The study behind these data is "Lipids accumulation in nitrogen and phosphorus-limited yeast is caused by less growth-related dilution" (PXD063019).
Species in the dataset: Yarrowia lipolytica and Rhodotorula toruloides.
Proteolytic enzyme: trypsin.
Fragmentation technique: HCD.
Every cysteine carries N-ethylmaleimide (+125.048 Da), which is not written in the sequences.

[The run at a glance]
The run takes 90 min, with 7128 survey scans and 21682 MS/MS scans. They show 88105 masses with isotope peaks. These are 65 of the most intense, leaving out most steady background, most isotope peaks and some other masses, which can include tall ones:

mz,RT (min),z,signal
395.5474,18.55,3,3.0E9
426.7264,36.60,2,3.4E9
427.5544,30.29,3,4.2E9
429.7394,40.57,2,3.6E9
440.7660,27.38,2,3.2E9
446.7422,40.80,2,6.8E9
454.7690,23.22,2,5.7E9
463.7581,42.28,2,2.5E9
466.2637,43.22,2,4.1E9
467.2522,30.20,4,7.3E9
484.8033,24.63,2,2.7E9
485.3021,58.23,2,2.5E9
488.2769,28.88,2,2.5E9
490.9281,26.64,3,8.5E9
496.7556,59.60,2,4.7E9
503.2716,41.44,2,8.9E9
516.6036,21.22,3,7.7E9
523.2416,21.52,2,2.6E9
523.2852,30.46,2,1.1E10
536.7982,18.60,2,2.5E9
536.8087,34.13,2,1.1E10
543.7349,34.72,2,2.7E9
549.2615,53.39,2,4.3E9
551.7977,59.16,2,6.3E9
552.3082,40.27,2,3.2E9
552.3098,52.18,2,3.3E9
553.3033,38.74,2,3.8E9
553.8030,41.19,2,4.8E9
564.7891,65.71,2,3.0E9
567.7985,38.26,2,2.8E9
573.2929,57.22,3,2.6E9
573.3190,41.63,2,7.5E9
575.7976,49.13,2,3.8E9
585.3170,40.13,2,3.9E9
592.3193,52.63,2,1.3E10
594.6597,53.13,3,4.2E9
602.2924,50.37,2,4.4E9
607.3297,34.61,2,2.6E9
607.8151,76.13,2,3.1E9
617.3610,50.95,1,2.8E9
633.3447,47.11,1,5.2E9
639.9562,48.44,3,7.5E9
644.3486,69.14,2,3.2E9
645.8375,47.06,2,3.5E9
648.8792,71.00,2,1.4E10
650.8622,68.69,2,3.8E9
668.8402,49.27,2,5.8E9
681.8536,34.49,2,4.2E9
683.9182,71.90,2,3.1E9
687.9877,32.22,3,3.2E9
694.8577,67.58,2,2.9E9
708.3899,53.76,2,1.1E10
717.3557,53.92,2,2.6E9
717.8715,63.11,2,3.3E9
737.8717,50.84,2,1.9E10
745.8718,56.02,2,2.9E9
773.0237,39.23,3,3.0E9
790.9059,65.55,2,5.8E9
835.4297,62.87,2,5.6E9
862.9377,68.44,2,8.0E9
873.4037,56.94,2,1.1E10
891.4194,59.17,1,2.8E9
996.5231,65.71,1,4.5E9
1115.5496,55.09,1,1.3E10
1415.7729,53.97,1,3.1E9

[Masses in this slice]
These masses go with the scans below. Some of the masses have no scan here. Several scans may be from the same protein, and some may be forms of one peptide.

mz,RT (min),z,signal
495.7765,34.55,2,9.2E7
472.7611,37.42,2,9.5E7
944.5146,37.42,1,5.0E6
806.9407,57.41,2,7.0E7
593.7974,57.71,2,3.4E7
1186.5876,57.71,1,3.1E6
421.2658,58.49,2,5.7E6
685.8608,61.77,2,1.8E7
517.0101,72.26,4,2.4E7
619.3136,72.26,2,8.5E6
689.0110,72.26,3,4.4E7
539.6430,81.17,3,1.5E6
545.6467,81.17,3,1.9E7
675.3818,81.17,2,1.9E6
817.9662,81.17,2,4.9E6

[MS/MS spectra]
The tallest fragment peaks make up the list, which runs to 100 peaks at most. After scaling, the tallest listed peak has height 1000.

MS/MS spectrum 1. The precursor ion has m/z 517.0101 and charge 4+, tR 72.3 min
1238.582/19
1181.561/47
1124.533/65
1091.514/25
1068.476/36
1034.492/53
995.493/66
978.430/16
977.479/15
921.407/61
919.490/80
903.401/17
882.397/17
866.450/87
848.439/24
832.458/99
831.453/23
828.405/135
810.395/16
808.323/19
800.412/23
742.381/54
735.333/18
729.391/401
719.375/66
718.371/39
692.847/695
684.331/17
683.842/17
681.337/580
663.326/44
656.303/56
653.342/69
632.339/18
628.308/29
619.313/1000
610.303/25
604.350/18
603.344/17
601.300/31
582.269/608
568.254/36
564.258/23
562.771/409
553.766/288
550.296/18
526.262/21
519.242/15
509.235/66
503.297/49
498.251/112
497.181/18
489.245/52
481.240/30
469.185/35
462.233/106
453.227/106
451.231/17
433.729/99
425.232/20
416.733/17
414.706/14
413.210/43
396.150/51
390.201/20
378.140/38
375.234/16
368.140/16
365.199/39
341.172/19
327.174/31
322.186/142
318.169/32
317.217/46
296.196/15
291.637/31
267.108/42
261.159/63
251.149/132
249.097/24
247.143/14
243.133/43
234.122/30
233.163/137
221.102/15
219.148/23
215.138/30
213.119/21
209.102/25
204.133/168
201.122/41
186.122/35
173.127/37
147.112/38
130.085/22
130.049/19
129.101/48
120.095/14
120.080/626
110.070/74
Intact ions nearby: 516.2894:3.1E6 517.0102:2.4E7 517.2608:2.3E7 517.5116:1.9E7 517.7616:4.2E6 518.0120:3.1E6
Fragment annotation: y1 +K (147.112), y2 +G (204.133), y3 +I (317.217), y4 +W (503.297), y5 +E (632.339), y6 +P (729.391), y6(2+) (365.199), y7 +H (866.450), y7(2+) (433.729), y8 +E (995.493), y8(2+) (498.251), y9 +E (1124.533), y9(2+) (562.771), y10(2+) +L (619.313), y10(3+) (413.210), y11(2+) +F (692.847), y11(3+) (462.233), y12(2+) +V (742.381), b2 +LH (251.149), b3 +A (322.186), b4 +M (453.227), b5 +E (582.269), b5(2+) (291.637), b6 +V (681.337), b6(2+) (341.172), b7 +F (828.405), b7(2+) (414.706), y1-H2O (129.101), y1-NH3 (130.085), y2-H2O (186.122), y7-H2O (848.439), y8-H2O (977.479), y8-H2O(2+) (489.245), y9-H2O(2+) (553.766), y10-H2O(2+) (610.303), y11-H2O(2+) (683.842), y11-NH3(2+) (684.331), b5-H2O (564.258), b6-H2O (663.326), b7-H2O (810.395), b10-H2O (1181.561), a4 (425.232), a6 (653.342), a7 (800.412), int(HA) (209.102), int(LE-CO) (215.138), int(VF-CO) (219.148), int(FL-CO) (233.163), int(LE) (243.133), int(VF) (247.143), int(EH-H2O) (249.097), int(FL) (261.159), int(EH) (267.108), int(EEH-H2O) (378.140), int(FLE) (390.201), int(EEH) (396.150), int(HAME) (469.185), int(LEEH) (509.235), int(FLEE) (519.242), int(PEWI) (526.262), imm. H (110.070), imm. F (120.080)
Interpretation: LHAMEVFLEEHPEWIGK, 0.99
Source protein: alpha,alpha-trehalose-phosphate synthase (UDP-forming) (AAT19DRAFT_11389, A0A2S9ZWM2)

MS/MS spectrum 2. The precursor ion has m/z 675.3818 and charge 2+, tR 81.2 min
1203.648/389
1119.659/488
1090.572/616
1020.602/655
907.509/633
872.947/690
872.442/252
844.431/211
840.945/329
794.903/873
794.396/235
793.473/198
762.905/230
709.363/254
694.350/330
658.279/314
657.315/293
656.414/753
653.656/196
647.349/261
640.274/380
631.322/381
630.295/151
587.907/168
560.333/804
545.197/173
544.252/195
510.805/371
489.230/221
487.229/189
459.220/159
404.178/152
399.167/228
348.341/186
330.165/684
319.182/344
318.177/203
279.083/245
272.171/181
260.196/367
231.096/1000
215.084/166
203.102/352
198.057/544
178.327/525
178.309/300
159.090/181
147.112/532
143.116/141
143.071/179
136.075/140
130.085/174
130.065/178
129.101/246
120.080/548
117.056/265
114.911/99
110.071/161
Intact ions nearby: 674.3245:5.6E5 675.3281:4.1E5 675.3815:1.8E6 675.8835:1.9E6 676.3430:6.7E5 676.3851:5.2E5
Fragment annotation: y1 +K (147.112), y2 +L (260.196), y5 +PWI (656.414), y6 +H (793.473), y7 +N (907.509), y8 +L (1020.602), y8(2+) (510.805), y9 +V (1119.659), y9(2+) (560.333), b2 +TE (231.096), b3 +V (330.165), b6 +LNH (694.350), b9 +PWI (1090.572), b10 +L (1203.648), y1-H2O (129.101), y1-NH3 (130.085), a2 (203.102), imm. H (110.071), imm. W (159.090)
Interpretation: TEVLNHPWILK, 0.99
Source protein: non-specific serine/threonine protein kinase (FGENESH: predicted gene_9.472, A0A0K3CLD7)

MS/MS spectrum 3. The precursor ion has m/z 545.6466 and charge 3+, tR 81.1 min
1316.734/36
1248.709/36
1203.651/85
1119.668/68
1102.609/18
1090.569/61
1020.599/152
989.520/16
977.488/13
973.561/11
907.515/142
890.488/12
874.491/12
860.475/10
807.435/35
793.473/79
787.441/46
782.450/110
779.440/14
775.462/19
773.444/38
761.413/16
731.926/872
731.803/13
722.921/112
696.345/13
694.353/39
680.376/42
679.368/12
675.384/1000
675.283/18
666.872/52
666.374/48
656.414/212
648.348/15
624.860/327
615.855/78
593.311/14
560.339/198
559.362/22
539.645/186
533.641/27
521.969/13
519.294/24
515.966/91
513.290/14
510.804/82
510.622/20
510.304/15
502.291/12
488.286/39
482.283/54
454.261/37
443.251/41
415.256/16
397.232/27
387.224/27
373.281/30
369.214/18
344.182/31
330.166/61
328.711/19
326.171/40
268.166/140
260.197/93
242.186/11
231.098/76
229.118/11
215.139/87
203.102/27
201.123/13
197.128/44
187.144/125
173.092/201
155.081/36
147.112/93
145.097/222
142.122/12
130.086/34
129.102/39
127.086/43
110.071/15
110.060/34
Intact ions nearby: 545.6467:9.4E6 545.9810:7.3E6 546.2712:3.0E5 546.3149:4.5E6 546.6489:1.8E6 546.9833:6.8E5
Against scan 2, the neutral mass is about 285.17 Da heavier. The two peak together, so the shorter may have broken off the longer in the ion source. Recurring here: that scan's y2, y5, y6, y7, y8, y8(2+), y9 and y9(2+).
Fragment annotation: y1 +K (147.112), y2 +L (260.197), y3 +I (373.281), y3(2+) (187.144), y4 +W (559.362), y5 +P (656.414), y5(2+) (328.711), y6 +H (793.473), y7 +N (907.515), y7(2+) (454.261), y8 +L (1020.599), y8(2+) (510.804), y9 +V (1119.668), y9(2+) (560.339), y10 +E (1248.709), y10(2+) (624.860), y11(2+) +T (675.384), y12(2+) +L (731.926), y12(3+) (488.286), y13(2+) +T (782.450), y13(3+) (521.969), b2 +AT (173.092), b4 +LT (387.224), y1-H2O (129.102), y1-NH3 (130.086), y2-H2O (242.186), y7-NH3 (890.488), y8-NH3(2+) (502.291), y10-H2O(2+) (615.855), y11-H2O(2+) (666.374), y11-NH3(2+) (666.872), y12-H2O(2+) (722.921), y13-H2O(2+) (773.444), b2-H2O (155.081), b3-H2O (268.166), b4-H2O (369.214), b12-H2O(2+) (679.368), a2 (145.097), parent-H2O(3+) (539.645), int(TL-H2O) (197.128), int(EV-CO) (201.123), int(TE-CO) (203.102), int(TL) (215.139), int(EV) (229.118), int(TE) (231.098), int(LTE-H2O) (326.171), int(TEV) (330.166), int(LTE) (344.182), int(LTEV) (443.251), int(PWIL) (510.304), imm. H (110.071)
Interpretation: ATLTEVLNHPWILK, 0.99
Source protein: non-specific serine/threonine protein kinase (FGENESH: predicted gene_9.472, A0A0K3CLD7)

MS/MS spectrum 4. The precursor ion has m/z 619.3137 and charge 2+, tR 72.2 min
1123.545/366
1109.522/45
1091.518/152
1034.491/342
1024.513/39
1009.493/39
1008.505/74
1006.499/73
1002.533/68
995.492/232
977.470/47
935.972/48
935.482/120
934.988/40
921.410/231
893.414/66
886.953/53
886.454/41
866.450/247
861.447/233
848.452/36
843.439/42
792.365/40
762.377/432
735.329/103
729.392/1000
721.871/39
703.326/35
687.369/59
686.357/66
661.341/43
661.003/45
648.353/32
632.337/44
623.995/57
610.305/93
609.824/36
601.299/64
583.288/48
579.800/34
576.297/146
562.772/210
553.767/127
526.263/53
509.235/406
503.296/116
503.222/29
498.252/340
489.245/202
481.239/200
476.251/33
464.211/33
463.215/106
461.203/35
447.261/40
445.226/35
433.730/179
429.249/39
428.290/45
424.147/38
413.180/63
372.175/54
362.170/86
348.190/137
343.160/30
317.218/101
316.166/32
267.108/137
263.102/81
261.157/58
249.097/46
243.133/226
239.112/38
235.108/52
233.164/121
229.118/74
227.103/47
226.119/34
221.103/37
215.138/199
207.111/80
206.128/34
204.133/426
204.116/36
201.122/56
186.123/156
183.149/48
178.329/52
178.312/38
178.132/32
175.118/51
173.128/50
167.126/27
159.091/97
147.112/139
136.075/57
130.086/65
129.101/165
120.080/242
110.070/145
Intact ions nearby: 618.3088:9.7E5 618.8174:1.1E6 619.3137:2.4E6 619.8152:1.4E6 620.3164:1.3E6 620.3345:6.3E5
Relative to scan 1, this peptide measures about 827.40 Da lighter. The two peak together, so the shorter may have broken off the longer in the ion source. The peaks in common include that scan's y4, y5, y6, y7, y7(2+), y8, y8(2+) and y9(2+).
Fragment annotation: y1 +K (147.112), y2 +G (204.133), y3 +I (317.218), y4 +W (503.296), y5 +E (632.337), y6 +P (729.392), y7 +H (866.450), y7(2+) (433.730), y8 +E (995.492), y8(2+) (498.252), y9(2+) +E (562.772), b2 +LE (243.133), b3 +E (372.175), b4 +H (509.235), b6 +PE (735.329), b7 +W (921.410), b7(2+) (461.203), b8 +I (1034.491), b9 +G (1091.518), y1-H2O (129.101), y1-NH3 (130.086), y2-H2O (186.123), y8-H2O (977.470), y8-H2O(2+) (489.245), y9-H2O(2+) (553.767), a2 (215.138), a4 (481.239), a7 (893.414), a8 (1006.499), parent-H2O(2+) (610.305), int(PE) (227.103), int(EH-CO) (239.112), int(EH-H2O) (249.097), int(EH) (267.108), int(PEW) (413.180), int(PEWI) (526.263), int(PEWIG) (583.288), imm. H (110.070), imm. W (159.091)
Interpretation: LEEHPEWIGK, 0.99
Source protein: alpha,alpha-trehalose-phosphate synthase (UDP-forming) (AAT19DRAFT_11389, A0A2S9ZWM2)

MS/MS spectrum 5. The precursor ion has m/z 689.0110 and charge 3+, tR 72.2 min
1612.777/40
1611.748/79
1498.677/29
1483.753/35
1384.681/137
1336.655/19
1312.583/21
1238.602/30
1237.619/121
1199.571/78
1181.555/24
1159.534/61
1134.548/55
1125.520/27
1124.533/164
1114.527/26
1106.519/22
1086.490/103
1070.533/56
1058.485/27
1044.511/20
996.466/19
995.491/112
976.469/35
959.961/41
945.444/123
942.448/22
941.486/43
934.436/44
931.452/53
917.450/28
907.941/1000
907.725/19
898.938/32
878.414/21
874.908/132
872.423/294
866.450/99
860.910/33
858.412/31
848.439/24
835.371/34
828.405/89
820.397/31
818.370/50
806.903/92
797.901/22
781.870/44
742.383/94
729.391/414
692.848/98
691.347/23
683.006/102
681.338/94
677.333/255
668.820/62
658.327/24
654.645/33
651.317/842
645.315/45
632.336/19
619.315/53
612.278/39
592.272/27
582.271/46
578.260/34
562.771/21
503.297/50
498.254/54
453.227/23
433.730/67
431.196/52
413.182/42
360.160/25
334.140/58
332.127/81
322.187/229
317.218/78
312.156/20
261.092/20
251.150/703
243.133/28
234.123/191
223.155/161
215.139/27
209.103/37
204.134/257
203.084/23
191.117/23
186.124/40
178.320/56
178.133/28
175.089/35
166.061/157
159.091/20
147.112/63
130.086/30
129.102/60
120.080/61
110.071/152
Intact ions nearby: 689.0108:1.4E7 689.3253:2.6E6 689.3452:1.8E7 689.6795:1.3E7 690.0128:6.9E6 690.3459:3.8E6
The same neutral mass as scan 1, in a different charge state and at about the same time. Shared peaks include that scan's y7(2+), y8, y8(2+), y9, y9(2+), y10(2+), y11(2+) and y12(2+).
Fragment annotation: y1 +K (147.112), y2 +G (204.134), y3 +I (317.218), y4 +W (503.297), y5 +E (632.336), y6 +P (729.391), y7 +H (866.450), y7(2+) (433.730), y8 +E (995.491), y8(2+) (498.254), y9 +E (1124.533), y9(2+) (562.771), y10 +L (1237.619), y10(2+) (619.315), y11 +F (1384.681), y11(2+) (692.848), y12 +V (1483.753), y12(2+) (742.383), y13(2+) +E (806.903), y14(2+) +M (872.423), y15(2+) +A (907.941), y16(2+) +H (976.469), y16(3+) (651.317), b2 +LH (251.150), b3 +A (322.187), b4 +M (453.227), b5 +E (582.271), b6 +V (681.338), b7 +F (828.405), b8 +L (941.486), b9 +E (1070.533), b10 +E (1199.571), b11(2+) +H (668.820), b13(2+) +PE (781.870), b14(2+) +W (874.908), b15(2+) +I (931.452), b16(2+) +G (959.961), y1-H2O (129.102), y1-NH3 (130.086), y2-H2O (186.124), y7-H2O (848.439), y9-H2O (1106.519), y13-H2O(2+) (797.901), y15-H2O(2+) (898.938), b10-H2O (1181.555), a2 (223.155), parent-H2O(3+) (683.006), int(AM-CO) (175.089), int(AM) (203.084), int(HA) (209.103), int(LE-CO) (215.139), int(LE) (243.133), int(ME) (261.092), int(AME) (332.127), int(MEV) (360.160), int(PEW) (413.182), int(AMEV) (431.196), imm. H (110.071), imm. F (120.080), imm. W (159.091)
Interpretation: LHAMEVFLEEHPEWIGK, 0.99
Source protein: alpha,alpha-trehalose-phosphate synthase (UDP-forming) (AAT19DRAFT_11389, A0A2S9ZWM2)
Looks chimeric with: AFDVSEAAACLR (2+, m/z 689.33): b3 (334.140), y7 (858.412), y8 (945.444), y9 (1044.511), y10 (1159.534)

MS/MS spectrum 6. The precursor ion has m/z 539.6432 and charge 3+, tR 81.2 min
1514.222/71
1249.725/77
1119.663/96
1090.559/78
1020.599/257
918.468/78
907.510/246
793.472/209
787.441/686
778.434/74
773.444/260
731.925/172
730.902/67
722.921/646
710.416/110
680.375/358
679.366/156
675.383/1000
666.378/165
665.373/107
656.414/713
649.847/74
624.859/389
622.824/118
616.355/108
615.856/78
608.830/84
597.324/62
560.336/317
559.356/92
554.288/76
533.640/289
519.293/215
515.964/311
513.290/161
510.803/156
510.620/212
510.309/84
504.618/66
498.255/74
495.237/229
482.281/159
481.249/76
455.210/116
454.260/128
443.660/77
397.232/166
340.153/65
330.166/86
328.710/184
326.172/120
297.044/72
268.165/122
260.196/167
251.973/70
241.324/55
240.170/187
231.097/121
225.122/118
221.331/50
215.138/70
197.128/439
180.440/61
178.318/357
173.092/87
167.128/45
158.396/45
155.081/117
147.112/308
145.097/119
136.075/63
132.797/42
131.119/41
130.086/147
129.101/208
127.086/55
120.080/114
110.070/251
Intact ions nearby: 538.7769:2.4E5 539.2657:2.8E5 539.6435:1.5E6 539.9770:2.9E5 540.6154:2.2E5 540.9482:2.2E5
Relative to scan 3, the neutral mass is about 18.01 Da lighter. Recurring here: that scan's y6, y7, y7(2+), y8, y8(2+), y9, y9(2+) and y10(2+). Moved by the same mass, divided by the ion's charge: scan 3's y11(2+) to 666.378, y12(2+) to 722.921, y12(3+) to 482.281, y13(2+) to 773.444, y13(3+) to 515.964.
Fragment annotation: y1 +K (147.112), y2 +L (260.196), y4 +WI (559.356), y5 +P (656.414), y5(2+) (328.710), y6 +H (793.472), y7 +N (907.510), y7(2+) (454.260), y8 +L (1020.599), y8(2+) (510.803), y9 +V (1119.663), y9(2+) (560.336), y10(2+) +E (624.859), y11(2+) +T(-h2o) (666.378), y12(2+) +L (722.921), y12(3+) (482.281), y13(2+) +T (773.444), y13(3+) (515.964), b2 +AT (173.092), b5 +LT(-h2o)E (498.255), b6 +V (597.324), b7 +L (710.416), b11(2+) (622.824), b12(2+) +I (679.366), y1-H2O (129.101), y1-NH3 (130.086), y10-H2O(2+) (615.856), b2-H2O (155.081), b3-H2O (268.165), a2 (145.097), parent-H2O(3+) (533.640), int(LT(-h2o)) (197.128), int(TL) (215.138), int(LT(-h2o)E) (326.172), int(PWIL) (510.309), imm. H (110.070), y10-H2O(2+) isotope (616.355)
Interpretation: ATLT(-h2o)EVLNHPWILK, 0.65; alternatively ATLTE(-h2o)VLNHPWILK, 0.15; alternatively AT(-h2o)LTEVLNHPWILK, 0.05
Source protein: non-specific serine/threonine protein kinase (FGENESH: predicted gene_9.472, A0A0K3CLD7)

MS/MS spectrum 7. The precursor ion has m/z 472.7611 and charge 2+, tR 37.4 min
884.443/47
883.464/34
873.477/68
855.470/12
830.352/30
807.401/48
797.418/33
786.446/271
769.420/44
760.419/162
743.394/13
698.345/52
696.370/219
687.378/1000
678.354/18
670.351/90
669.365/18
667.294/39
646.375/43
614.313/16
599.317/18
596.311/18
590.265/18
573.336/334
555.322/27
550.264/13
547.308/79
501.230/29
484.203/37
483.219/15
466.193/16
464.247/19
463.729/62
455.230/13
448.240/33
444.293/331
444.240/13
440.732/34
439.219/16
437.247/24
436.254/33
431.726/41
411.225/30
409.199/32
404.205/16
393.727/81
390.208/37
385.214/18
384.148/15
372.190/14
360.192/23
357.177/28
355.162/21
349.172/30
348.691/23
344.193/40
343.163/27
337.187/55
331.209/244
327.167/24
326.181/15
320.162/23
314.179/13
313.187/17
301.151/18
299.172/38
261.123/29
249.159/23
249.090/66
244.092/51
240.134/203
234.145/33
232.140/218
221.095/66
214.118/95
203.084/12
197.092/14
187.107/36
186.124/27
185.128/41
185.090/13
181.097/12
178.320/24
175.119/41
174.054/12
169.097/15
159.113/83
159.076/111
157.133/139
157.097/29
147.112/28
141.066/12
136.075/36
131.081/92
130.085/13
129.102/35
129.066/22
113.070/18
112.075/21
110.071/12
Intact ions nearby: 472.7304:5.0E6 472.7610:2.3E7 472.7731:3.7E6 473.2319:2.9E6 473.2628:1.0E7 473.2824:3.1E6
Fragment annotation: y1 +R (175.119), y2 +G (232.140), y3 +V (331.209), y4 +L (444.293), y5 +E (573.336), y6 +N (687.378), y6(2+) (344.193), y7 +V (786.446), y7(2+) (393.727), y8 +S (873.477), y8(2+) (437.247), b2 +AS (159.076), b4 +VN (372.190), b5 +E (501.230), b6 +L (614.313), y3-NH3 (314.179), y5-H2O (555.322), y6-H2O (669.365), y6-NH3 (670.351), y7-NH3 (769.420), y7-NH3(2+) (385.214), y8-H2O (855.470), b2-H2O (141.066), b3-H2O (240.134), b4-NH3 (355.162), b5-H2O (483.219), b5-NH3 (484.203), a2 (131.081), parent-NH3(2+) (464.247), int(VG-CO) (129.102), int(VG) (157.097), int(SV-CO) (159.113), int(SV-H2O) (169.097), int(VN-CO) (186.124), int(SV) (187.107), int(VN) (214.118), int(NE) (244.092), int(SVN) (301.151), int(VNE) (343.163), int(NEL) (357.177)
Interpretation: ASVNELVGR, 0.99
Source protein: alpha,alpha-trehalose-phosphate synthase (UDP-forming) (AAT19DRAFT_11389, A0A2S9ZWM2)
Looks chimeric with: AINVVVDSK (2+, m/z 472.77): y1 (147.112), b2 (185.128), y2 (234.145), b3 (299.172), y3 (349.172), y4 (448.240), y5 (547.308), y6 (646.375), y7 (760.419)

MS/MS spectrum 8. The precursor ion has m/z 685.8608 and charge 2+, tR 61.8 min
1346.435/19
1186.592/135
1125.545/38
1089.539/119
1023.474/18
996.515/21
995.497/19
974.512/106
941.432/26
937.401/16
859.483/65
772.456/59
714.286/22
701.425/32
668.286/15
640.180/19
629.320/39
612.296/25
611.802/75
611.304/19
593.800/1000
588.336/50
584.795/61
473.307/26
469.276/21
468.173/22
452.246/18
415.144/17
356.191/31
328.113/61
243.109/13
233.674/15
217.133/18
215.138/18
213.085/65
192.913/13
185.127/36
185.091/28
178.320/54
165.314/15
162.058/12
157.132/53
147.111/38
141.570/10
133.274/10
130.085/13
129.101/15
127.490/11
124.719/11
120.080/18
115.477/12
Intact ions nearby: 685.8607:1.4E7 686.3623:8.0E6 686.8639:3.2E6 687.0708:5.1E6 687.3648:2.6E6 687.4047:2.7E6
Fragment annotation: y1 +K (147.111), y4 +NLV (473.307), y5 +D (588.336), y6 +I (701.425), y7 +A (772.456), y8 +S (859.483), y9 +D (974.512), y10 +D (1089.539), y11 +P (1186.592), y11(2+) (593.800), y12(2+) +A (629.320), b2 +LA (185.127), b11 (1125.545), y1-H2O (129.101), y1-NH3 (130.085), y11-H2O(2+) (584.795), a2 (157.132), int(PD-CO) (185.091), int(PD) (213.085), int(PDD) (328.113), int(PDDS) (415.144)
Interpretation: LAPDDSAIDNLVK, 0.99
Source protein: BY PROTMAP: gi|630343015|ref|XP_007860808.1| ANTH-domain-containing protein [Gloeophyllum trabeum ATCC 11539] gi|521730305|gb|EPQ60388.1| ANTH-domain-containing protein [Gloeophyllum trabeum ATCC 1... (FGENESH: predicted gene_5.306, A0A0K3CEC7)

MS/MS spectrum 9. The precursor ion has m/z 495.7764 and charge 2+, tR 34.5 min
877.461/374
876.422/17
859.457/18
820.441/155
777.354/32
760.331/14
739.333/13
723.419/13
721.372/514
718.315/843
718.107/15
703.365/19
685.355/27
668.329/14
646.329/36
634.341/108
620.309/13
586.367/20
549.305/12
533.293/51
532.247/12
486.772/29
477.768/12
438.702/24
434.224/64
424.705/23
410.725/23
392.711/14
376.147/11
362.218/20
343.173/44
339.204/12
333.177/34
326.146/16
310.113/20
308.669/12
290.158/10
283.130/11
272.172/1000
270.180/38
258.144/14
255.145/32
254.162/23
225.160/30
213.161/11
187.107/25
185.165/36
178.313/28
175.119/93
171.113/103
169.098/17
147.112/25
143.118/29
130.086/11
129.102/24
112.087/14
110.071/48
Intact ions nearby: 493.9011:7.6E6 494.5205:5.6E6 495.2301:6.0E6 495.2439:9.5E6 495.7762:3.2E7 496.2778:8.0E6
Fragment annotation: y1 +K (147.112), y3 +GE (333.177), y4 +T (434.224), y5 +V (533.293), y6 +T (634.341), y7 +S (721.372), y8 +V (820.441), y8(2+) (410.725), y9 +G (877.461), b2 +LG (171.113), b3 +V (270.180), y1-H2O (129.102), y1-NH3 (130.086), y2-H2O (258.144), y6-H2O(2+) (308.669), y7-H2O (703.365), y9-H2O (859.457), b4-H2O (339.204), a2 (143.118), parent-H2O(2+) (486.772)
Interpretation: LGVSTVTGEK, 0.99
Source protein: non-specific serine/threonine protein kinase (FGENESH: predicted gene_9.472, A0A0K3CLD7)

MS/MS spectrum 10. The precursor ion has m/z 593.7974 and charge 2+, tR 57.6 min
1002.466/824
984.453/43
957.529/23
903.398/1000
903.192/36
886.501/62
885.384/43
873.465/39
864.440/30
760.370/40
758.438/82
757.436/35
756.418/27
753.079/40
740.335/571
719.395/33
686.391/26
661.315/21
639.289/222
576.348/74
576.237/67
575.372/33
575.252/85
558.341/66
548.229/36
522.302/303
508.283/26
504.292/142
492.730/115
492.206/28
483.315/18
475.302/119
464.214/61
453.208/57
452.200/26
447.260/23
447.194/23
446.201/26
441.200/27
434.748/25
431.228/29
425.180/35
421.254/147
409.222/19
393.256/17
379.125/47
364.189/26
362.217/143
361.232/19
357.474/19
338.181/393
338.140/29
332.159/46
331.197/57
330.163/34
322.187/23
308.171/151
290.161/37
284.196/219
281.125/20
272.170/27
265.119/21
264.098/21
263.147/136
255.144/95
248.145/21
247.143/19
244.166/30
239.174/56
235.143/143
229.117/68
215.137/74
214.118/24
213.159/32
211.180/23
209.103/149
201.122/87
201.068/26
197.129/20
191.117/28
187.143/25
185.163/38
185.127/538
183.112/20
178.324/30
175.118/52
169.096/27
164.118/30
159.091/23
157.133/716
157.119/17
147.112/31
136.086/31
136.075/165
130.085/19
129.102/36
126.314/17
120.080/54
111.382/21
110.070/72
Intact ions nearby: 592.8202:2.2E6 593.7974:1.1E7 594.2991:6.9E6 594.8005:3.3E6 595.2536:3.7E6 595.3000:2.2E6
Fragment annotation: y1 +R (175.118), y2 +Y (338.181), y3 +D (453.208), y4 +W (639.289), y5 +T (740.335), y6 +Y (903.398), y6(2+) (452.200), y7 +V (1002.466), b2 +AI (185.127), b3 +V (284.196), b4 +Y (447.260), y6-H2O (885.384), y7-H2O (984.453), y7-H2O(2+) (492.730), a2 (157.133), int(IV-CO) (185.163), int(IV) (213.159), int(YT) (265.119), int(VYT) (364.189), imm. Y (136.075), imm. W (159.091)
Interpretation: AIVYTWDYR, 0.99
Source protein: BY PROTMAP: gi|630343015|ref|XP_007860808.1| ANTH-domain-containing protein [Gloeophyllum trabeum ATCC 11539] gi|521730305|gb|EPQ60388.1| ANTH-domain-containing protein [Gloeophyllum trabeum ATCC 1... (FGENESH: predicted gene_5.306, A0A0K3CEC7)

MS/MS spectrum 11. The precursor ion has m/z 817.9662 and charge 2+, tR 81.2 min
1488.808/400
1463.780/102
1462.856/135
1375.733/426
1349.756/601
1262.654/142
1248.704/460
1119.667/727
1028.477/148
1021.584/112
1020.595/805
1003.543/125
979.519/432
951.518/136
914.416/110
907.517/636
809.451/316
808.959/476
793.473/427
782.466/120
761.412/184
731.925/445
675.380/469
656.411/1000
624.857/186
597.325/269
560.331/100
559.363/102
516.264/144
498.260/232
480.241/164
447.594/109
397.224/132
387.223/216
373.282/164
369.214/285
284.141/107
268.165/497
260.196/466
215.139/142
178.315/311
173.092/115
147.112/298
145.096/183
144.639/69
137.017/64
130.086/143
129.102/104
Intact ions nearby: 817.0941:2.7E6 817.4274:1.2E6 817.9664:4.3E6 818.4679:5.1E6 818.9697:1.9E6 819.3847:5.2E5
Same neutral mass as scan 3, in a different charge state and at about the same time. The peaks in common include scan 3's y7, y8, y9, y9(2+), y10, y10(2+), y11(2+) and y12(2+).
Fragment annotation: y1 +K (147.112), y2 +L (260.196), y3 +I (373.282), y4 +W (559.363), y5 +P (656.411), y6 +H (793.473), y7 +N (907.517), y8 +L (1020.595), y9 +V (1119.667), y9(2+) (560.331), y10 +E (1248.704), y10(2+) (624.857), y11 +T (1349.756), y11(2+) (675.380), y12 +L (1462.856), y12(2+) (731.925), b2 +AT (173.092), b4 +LT (387.223), b5 +E (516.264), b9 (979.519), b11 +PW (1262.654), b12 +I (1375.733), b13 +L (1488.808), y1-H2O (129.102), y1-NH3 (130.086), b3-H2O (268.165), b4-H2O (369.214), b5-H2O (498.260), b6-H2O (597.325), a2 (145.096), a9 (951.518), parent-H2O(2+) (808.959), parent-NH3(2+) (809.451), int(TL) (215.139), int(PW) (284.141), int(PWI) (397.224)
Interpretation: ATLTEVLNHPWILK, 0.99
Source protein: non-specific serine/threonine protein kinase (FGENESH: predicted gene_9.472, A0A0K3CLD7)

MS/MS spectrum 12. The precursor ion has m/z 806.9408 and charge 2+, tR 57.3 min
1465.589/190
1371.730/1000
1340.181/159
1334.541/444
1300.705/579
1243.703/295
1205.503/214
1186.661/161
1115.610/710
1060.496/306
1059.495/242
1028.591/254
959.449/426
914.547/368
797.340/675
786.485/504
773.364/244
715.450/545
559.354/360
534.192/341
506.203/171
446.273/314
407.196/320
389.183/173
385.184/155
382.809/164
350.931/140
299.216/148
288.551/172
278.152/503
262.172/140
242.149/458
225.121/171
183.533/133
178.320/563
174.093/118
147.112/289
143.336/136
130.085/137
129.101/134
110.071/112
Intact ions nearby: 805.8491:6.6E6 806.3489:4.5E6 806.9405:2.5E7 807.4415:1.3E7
Fragment annotation: y4 (446.273), y5 +L (559.354), y7 +GV (715.450), y8 +A (786.485), y10 +GA (914.547), y11 +N (1028.591), y12 +S (1115.610), y13 +A (1186.661), y15 +GG (1300.705), y16 +A (1371.730), b2 +LQ (242.149), b2-NH3 (225.121)
Interpretation: LQAGGASNGAAGVLGLTR, 0.99
Source protein: BY PROTMAP: gi|472585697|gb|EMS23248.1| mitochondrial NAD+ transporter [Rhodosporidium toruloides NP11] gi|647400616|emb|CDR46254.1| RHTO0S12e02102g1_1 [Rhodosporidium toruloides] (FGENESH: predicted gene_14.189, A0A0K3CP83)

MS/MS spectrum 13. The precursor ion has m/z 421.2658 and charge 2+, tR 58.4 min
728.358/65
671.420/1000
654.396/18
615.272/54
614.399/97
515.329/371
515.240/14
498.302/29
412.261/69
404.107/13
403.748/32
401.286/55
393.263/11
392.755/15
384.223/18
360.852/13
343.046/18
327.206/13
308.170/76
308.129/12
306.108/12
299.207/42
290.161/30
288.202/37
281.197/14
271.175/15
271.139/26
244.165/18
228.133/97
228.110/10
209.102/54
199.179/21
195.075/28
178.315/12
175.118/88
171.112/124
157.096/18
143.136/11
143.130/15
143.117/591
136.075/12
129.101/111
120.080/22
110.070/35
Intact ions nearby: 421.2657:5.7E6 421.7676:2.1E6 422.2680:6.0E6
Fragment annotation: y1 +R (175.118), y2 +L (288.202), y3 +L (401.286), y4 +N (515.329), y5 +V (614.399), y6 +G (671.420), y7(2+) +L (392.755), b2 +GL (171.112), b3 +G (228.133), b4 +V (327.206), y2-NH3 (271.175), y4-NH3 (498.302), y6-NH3 (654.396), a2 (143.117), a4 (299.207), parent-H2O(2+) (412.261), int(GV-CO) (129.101), int(GV) (157.096), int(GVN) (271.139), int(LGVN) (384.223)
Interpretation: GLGVNLLR, 0.99
Source protein: BY PROTMAP: gi|472585697|gb|EMS23248.1| mitochondrial NAD+ transporter [Rhodosporidium toruloides NP11] gi|647400616|emb|CDR46254.1| RHTO0S12e02102g1_1 [Rhodosporidium toruloides] (FGENESH: predicted gene_14.189, A0A0K3CP83)

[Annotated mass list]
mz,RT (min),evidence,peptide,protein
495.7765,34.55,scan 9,LGVSTVTGEK,non-specific serine/threonine protein kinase (A0A0K3CLD7)
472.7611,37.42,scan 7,ASVNELVGR,"alpha,alpha-trehalose-phosphate synthase (UDP-forming) (A0A2S9ZWM2)"
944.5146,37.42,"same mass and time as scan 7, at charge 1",ASVNELVGR,"alpha,alpha-trehalose-phosphate synthase (UDP-forming) (A0A2S9ZWM2)"
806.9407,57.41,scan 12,LQAGGASNGAAGVLGLTR,BY PROTMAP: gi|472585697|gb|EMS23248.1| mitochondrial NAD+ transporter [Rhodosporidium toruloides NP11] gi|647400616|emb|CDR46254.1| RHTO0S12e02102g1_1 [Rhodosporidium toruloides] (A0A0K3CP83)
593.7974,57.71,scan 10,AIVYTWDYR,BY PROTMAP: gi|630343015|ref|XP_007860808.1| ANTH-domain-containing protein [Gloeophyllum trabeum ATCC 11539] gi|521730305|gb|EPQ60388.1| ANTH-domain-containing protein [Gloeophyllum trabeum ATCC 1... (A0A0K3CEC7)
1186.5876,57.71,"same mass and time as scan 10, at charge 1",AIVYTWDYR,BY PROTMAP: gi|630343015|ref|XP_007860808.1| ANTH-domain-containing protein [Gloeophyllum trabeum ATCC 11539] gi|521730305|gb|EPQ60388.1| ANTH-domain-containing protein [Gloeophyllum trabeum ATCC 1... (A0A0K3CEC7)
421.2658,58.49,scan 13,GLGVNLLR,BY PROTMAP: gi|472585697|gb|EMS23248.1| mitochondrial NAD+ transporter [Rhodosporidium toruloides NP11] gi|647400616|emb|CDR46254.1| RHTO0S12e02102g1_1 [Rhodosporidium toruloides] (A0A0K3CP83)
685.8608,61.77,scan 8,LAPDDSAIDNLVK,BY PROTMAP: gi|630343015|ref|XP_007860808.1| ANTH-domain-containing protein [Gloeophyllum trabeum ATCC 11539] gi|521730305|gb|EPQ60388.1| ANTH-domain-containing protein [Gloeophyllum trabeum ATCC 1... (A0A0K3CEC7)
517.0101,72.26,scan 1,LHAMEVFLEEHPEWIGK,"alpha,alpha-trehalose-phosphate synthase (UDP-forming) (A0A2S9ZWM2)"
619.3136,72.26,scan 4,LEEHPEWIGK,"alpha,alpha-trehalose-phosphate synthase (UDP-forming) (A0A2S9ZWM2)"
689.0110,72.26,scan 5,LHAMEVFLEEHPEWIGK,"alpha,alpha-trehalose-phosphate synthase (UDP-forming) (A0A2S9ZWM2)"
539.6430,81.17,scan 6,ATLT(-h2o)EVLNHPWILK (site uncertain),non-specific serine/threonine protein kinase (A0A0K3CLD7)
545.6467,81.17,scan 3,ATLTEVLNHPWILK,non-specific serine/threonine protein kinase (A0A0K3CLD7)
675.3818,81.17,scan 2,TEVLNHPWILK,non-specific serine/threonine protein kinase (A0A0K3CLD7)
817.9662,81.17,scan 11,ATLTEVLNHPWILK,non-specific serine/threonine protein kinase (A0A0K3CLD7)

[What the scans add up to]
- Scans 1, 4, 5 and 7: 3 peptides of alpha,alpha-trehalose-phosphate synthase (UDP-forming) (AAT19DRAFT_11389, A0A2S9ZWM2). These scans cover residues 364-380 and 402-410 of its 576 residues.
- Scans 2, 3, 6, 9 and 11: 3 peptides of non-specific serine/threonine protein kinase (FGENESH: predicted gene_9.472, A0A0K3CLD7). These scans cover residues 560-569 and 831-844 of its 1627 residues.
- Scans 8 and 10: 2 peptides of BY PROTMAP: gi|630343015|ref|XP_007860808.1| ANTH-domain-containing protein [Gloeophyllum trabeum ATCC 11539] gi|521730305|gb|EPQ60388.1| ANTH-domain-containing protein [Gloeophyllum trabeum ATCC 1... (FGENESH: predicted gene_5.306, A0A0K3CEC7). These scans cover residues 63-71 and 756-768 of its 1073 residues.
- Scans 12 and 13: 2 peptides of BY PROTMAP: gi|472585697|gb|EMS23248.1| mitochondrial NAD+ transporter [Rhodosporidium toruloides NP11] gi|647400616|emb|CDR46254.1| RHTO0S12e02102g1_1 [Rhodosporidium toruloides] (FGENESH: predicted gene_14.189, A0A0K3CP83). These scans cover residues 51-68 and 299-306 of its 339 residues.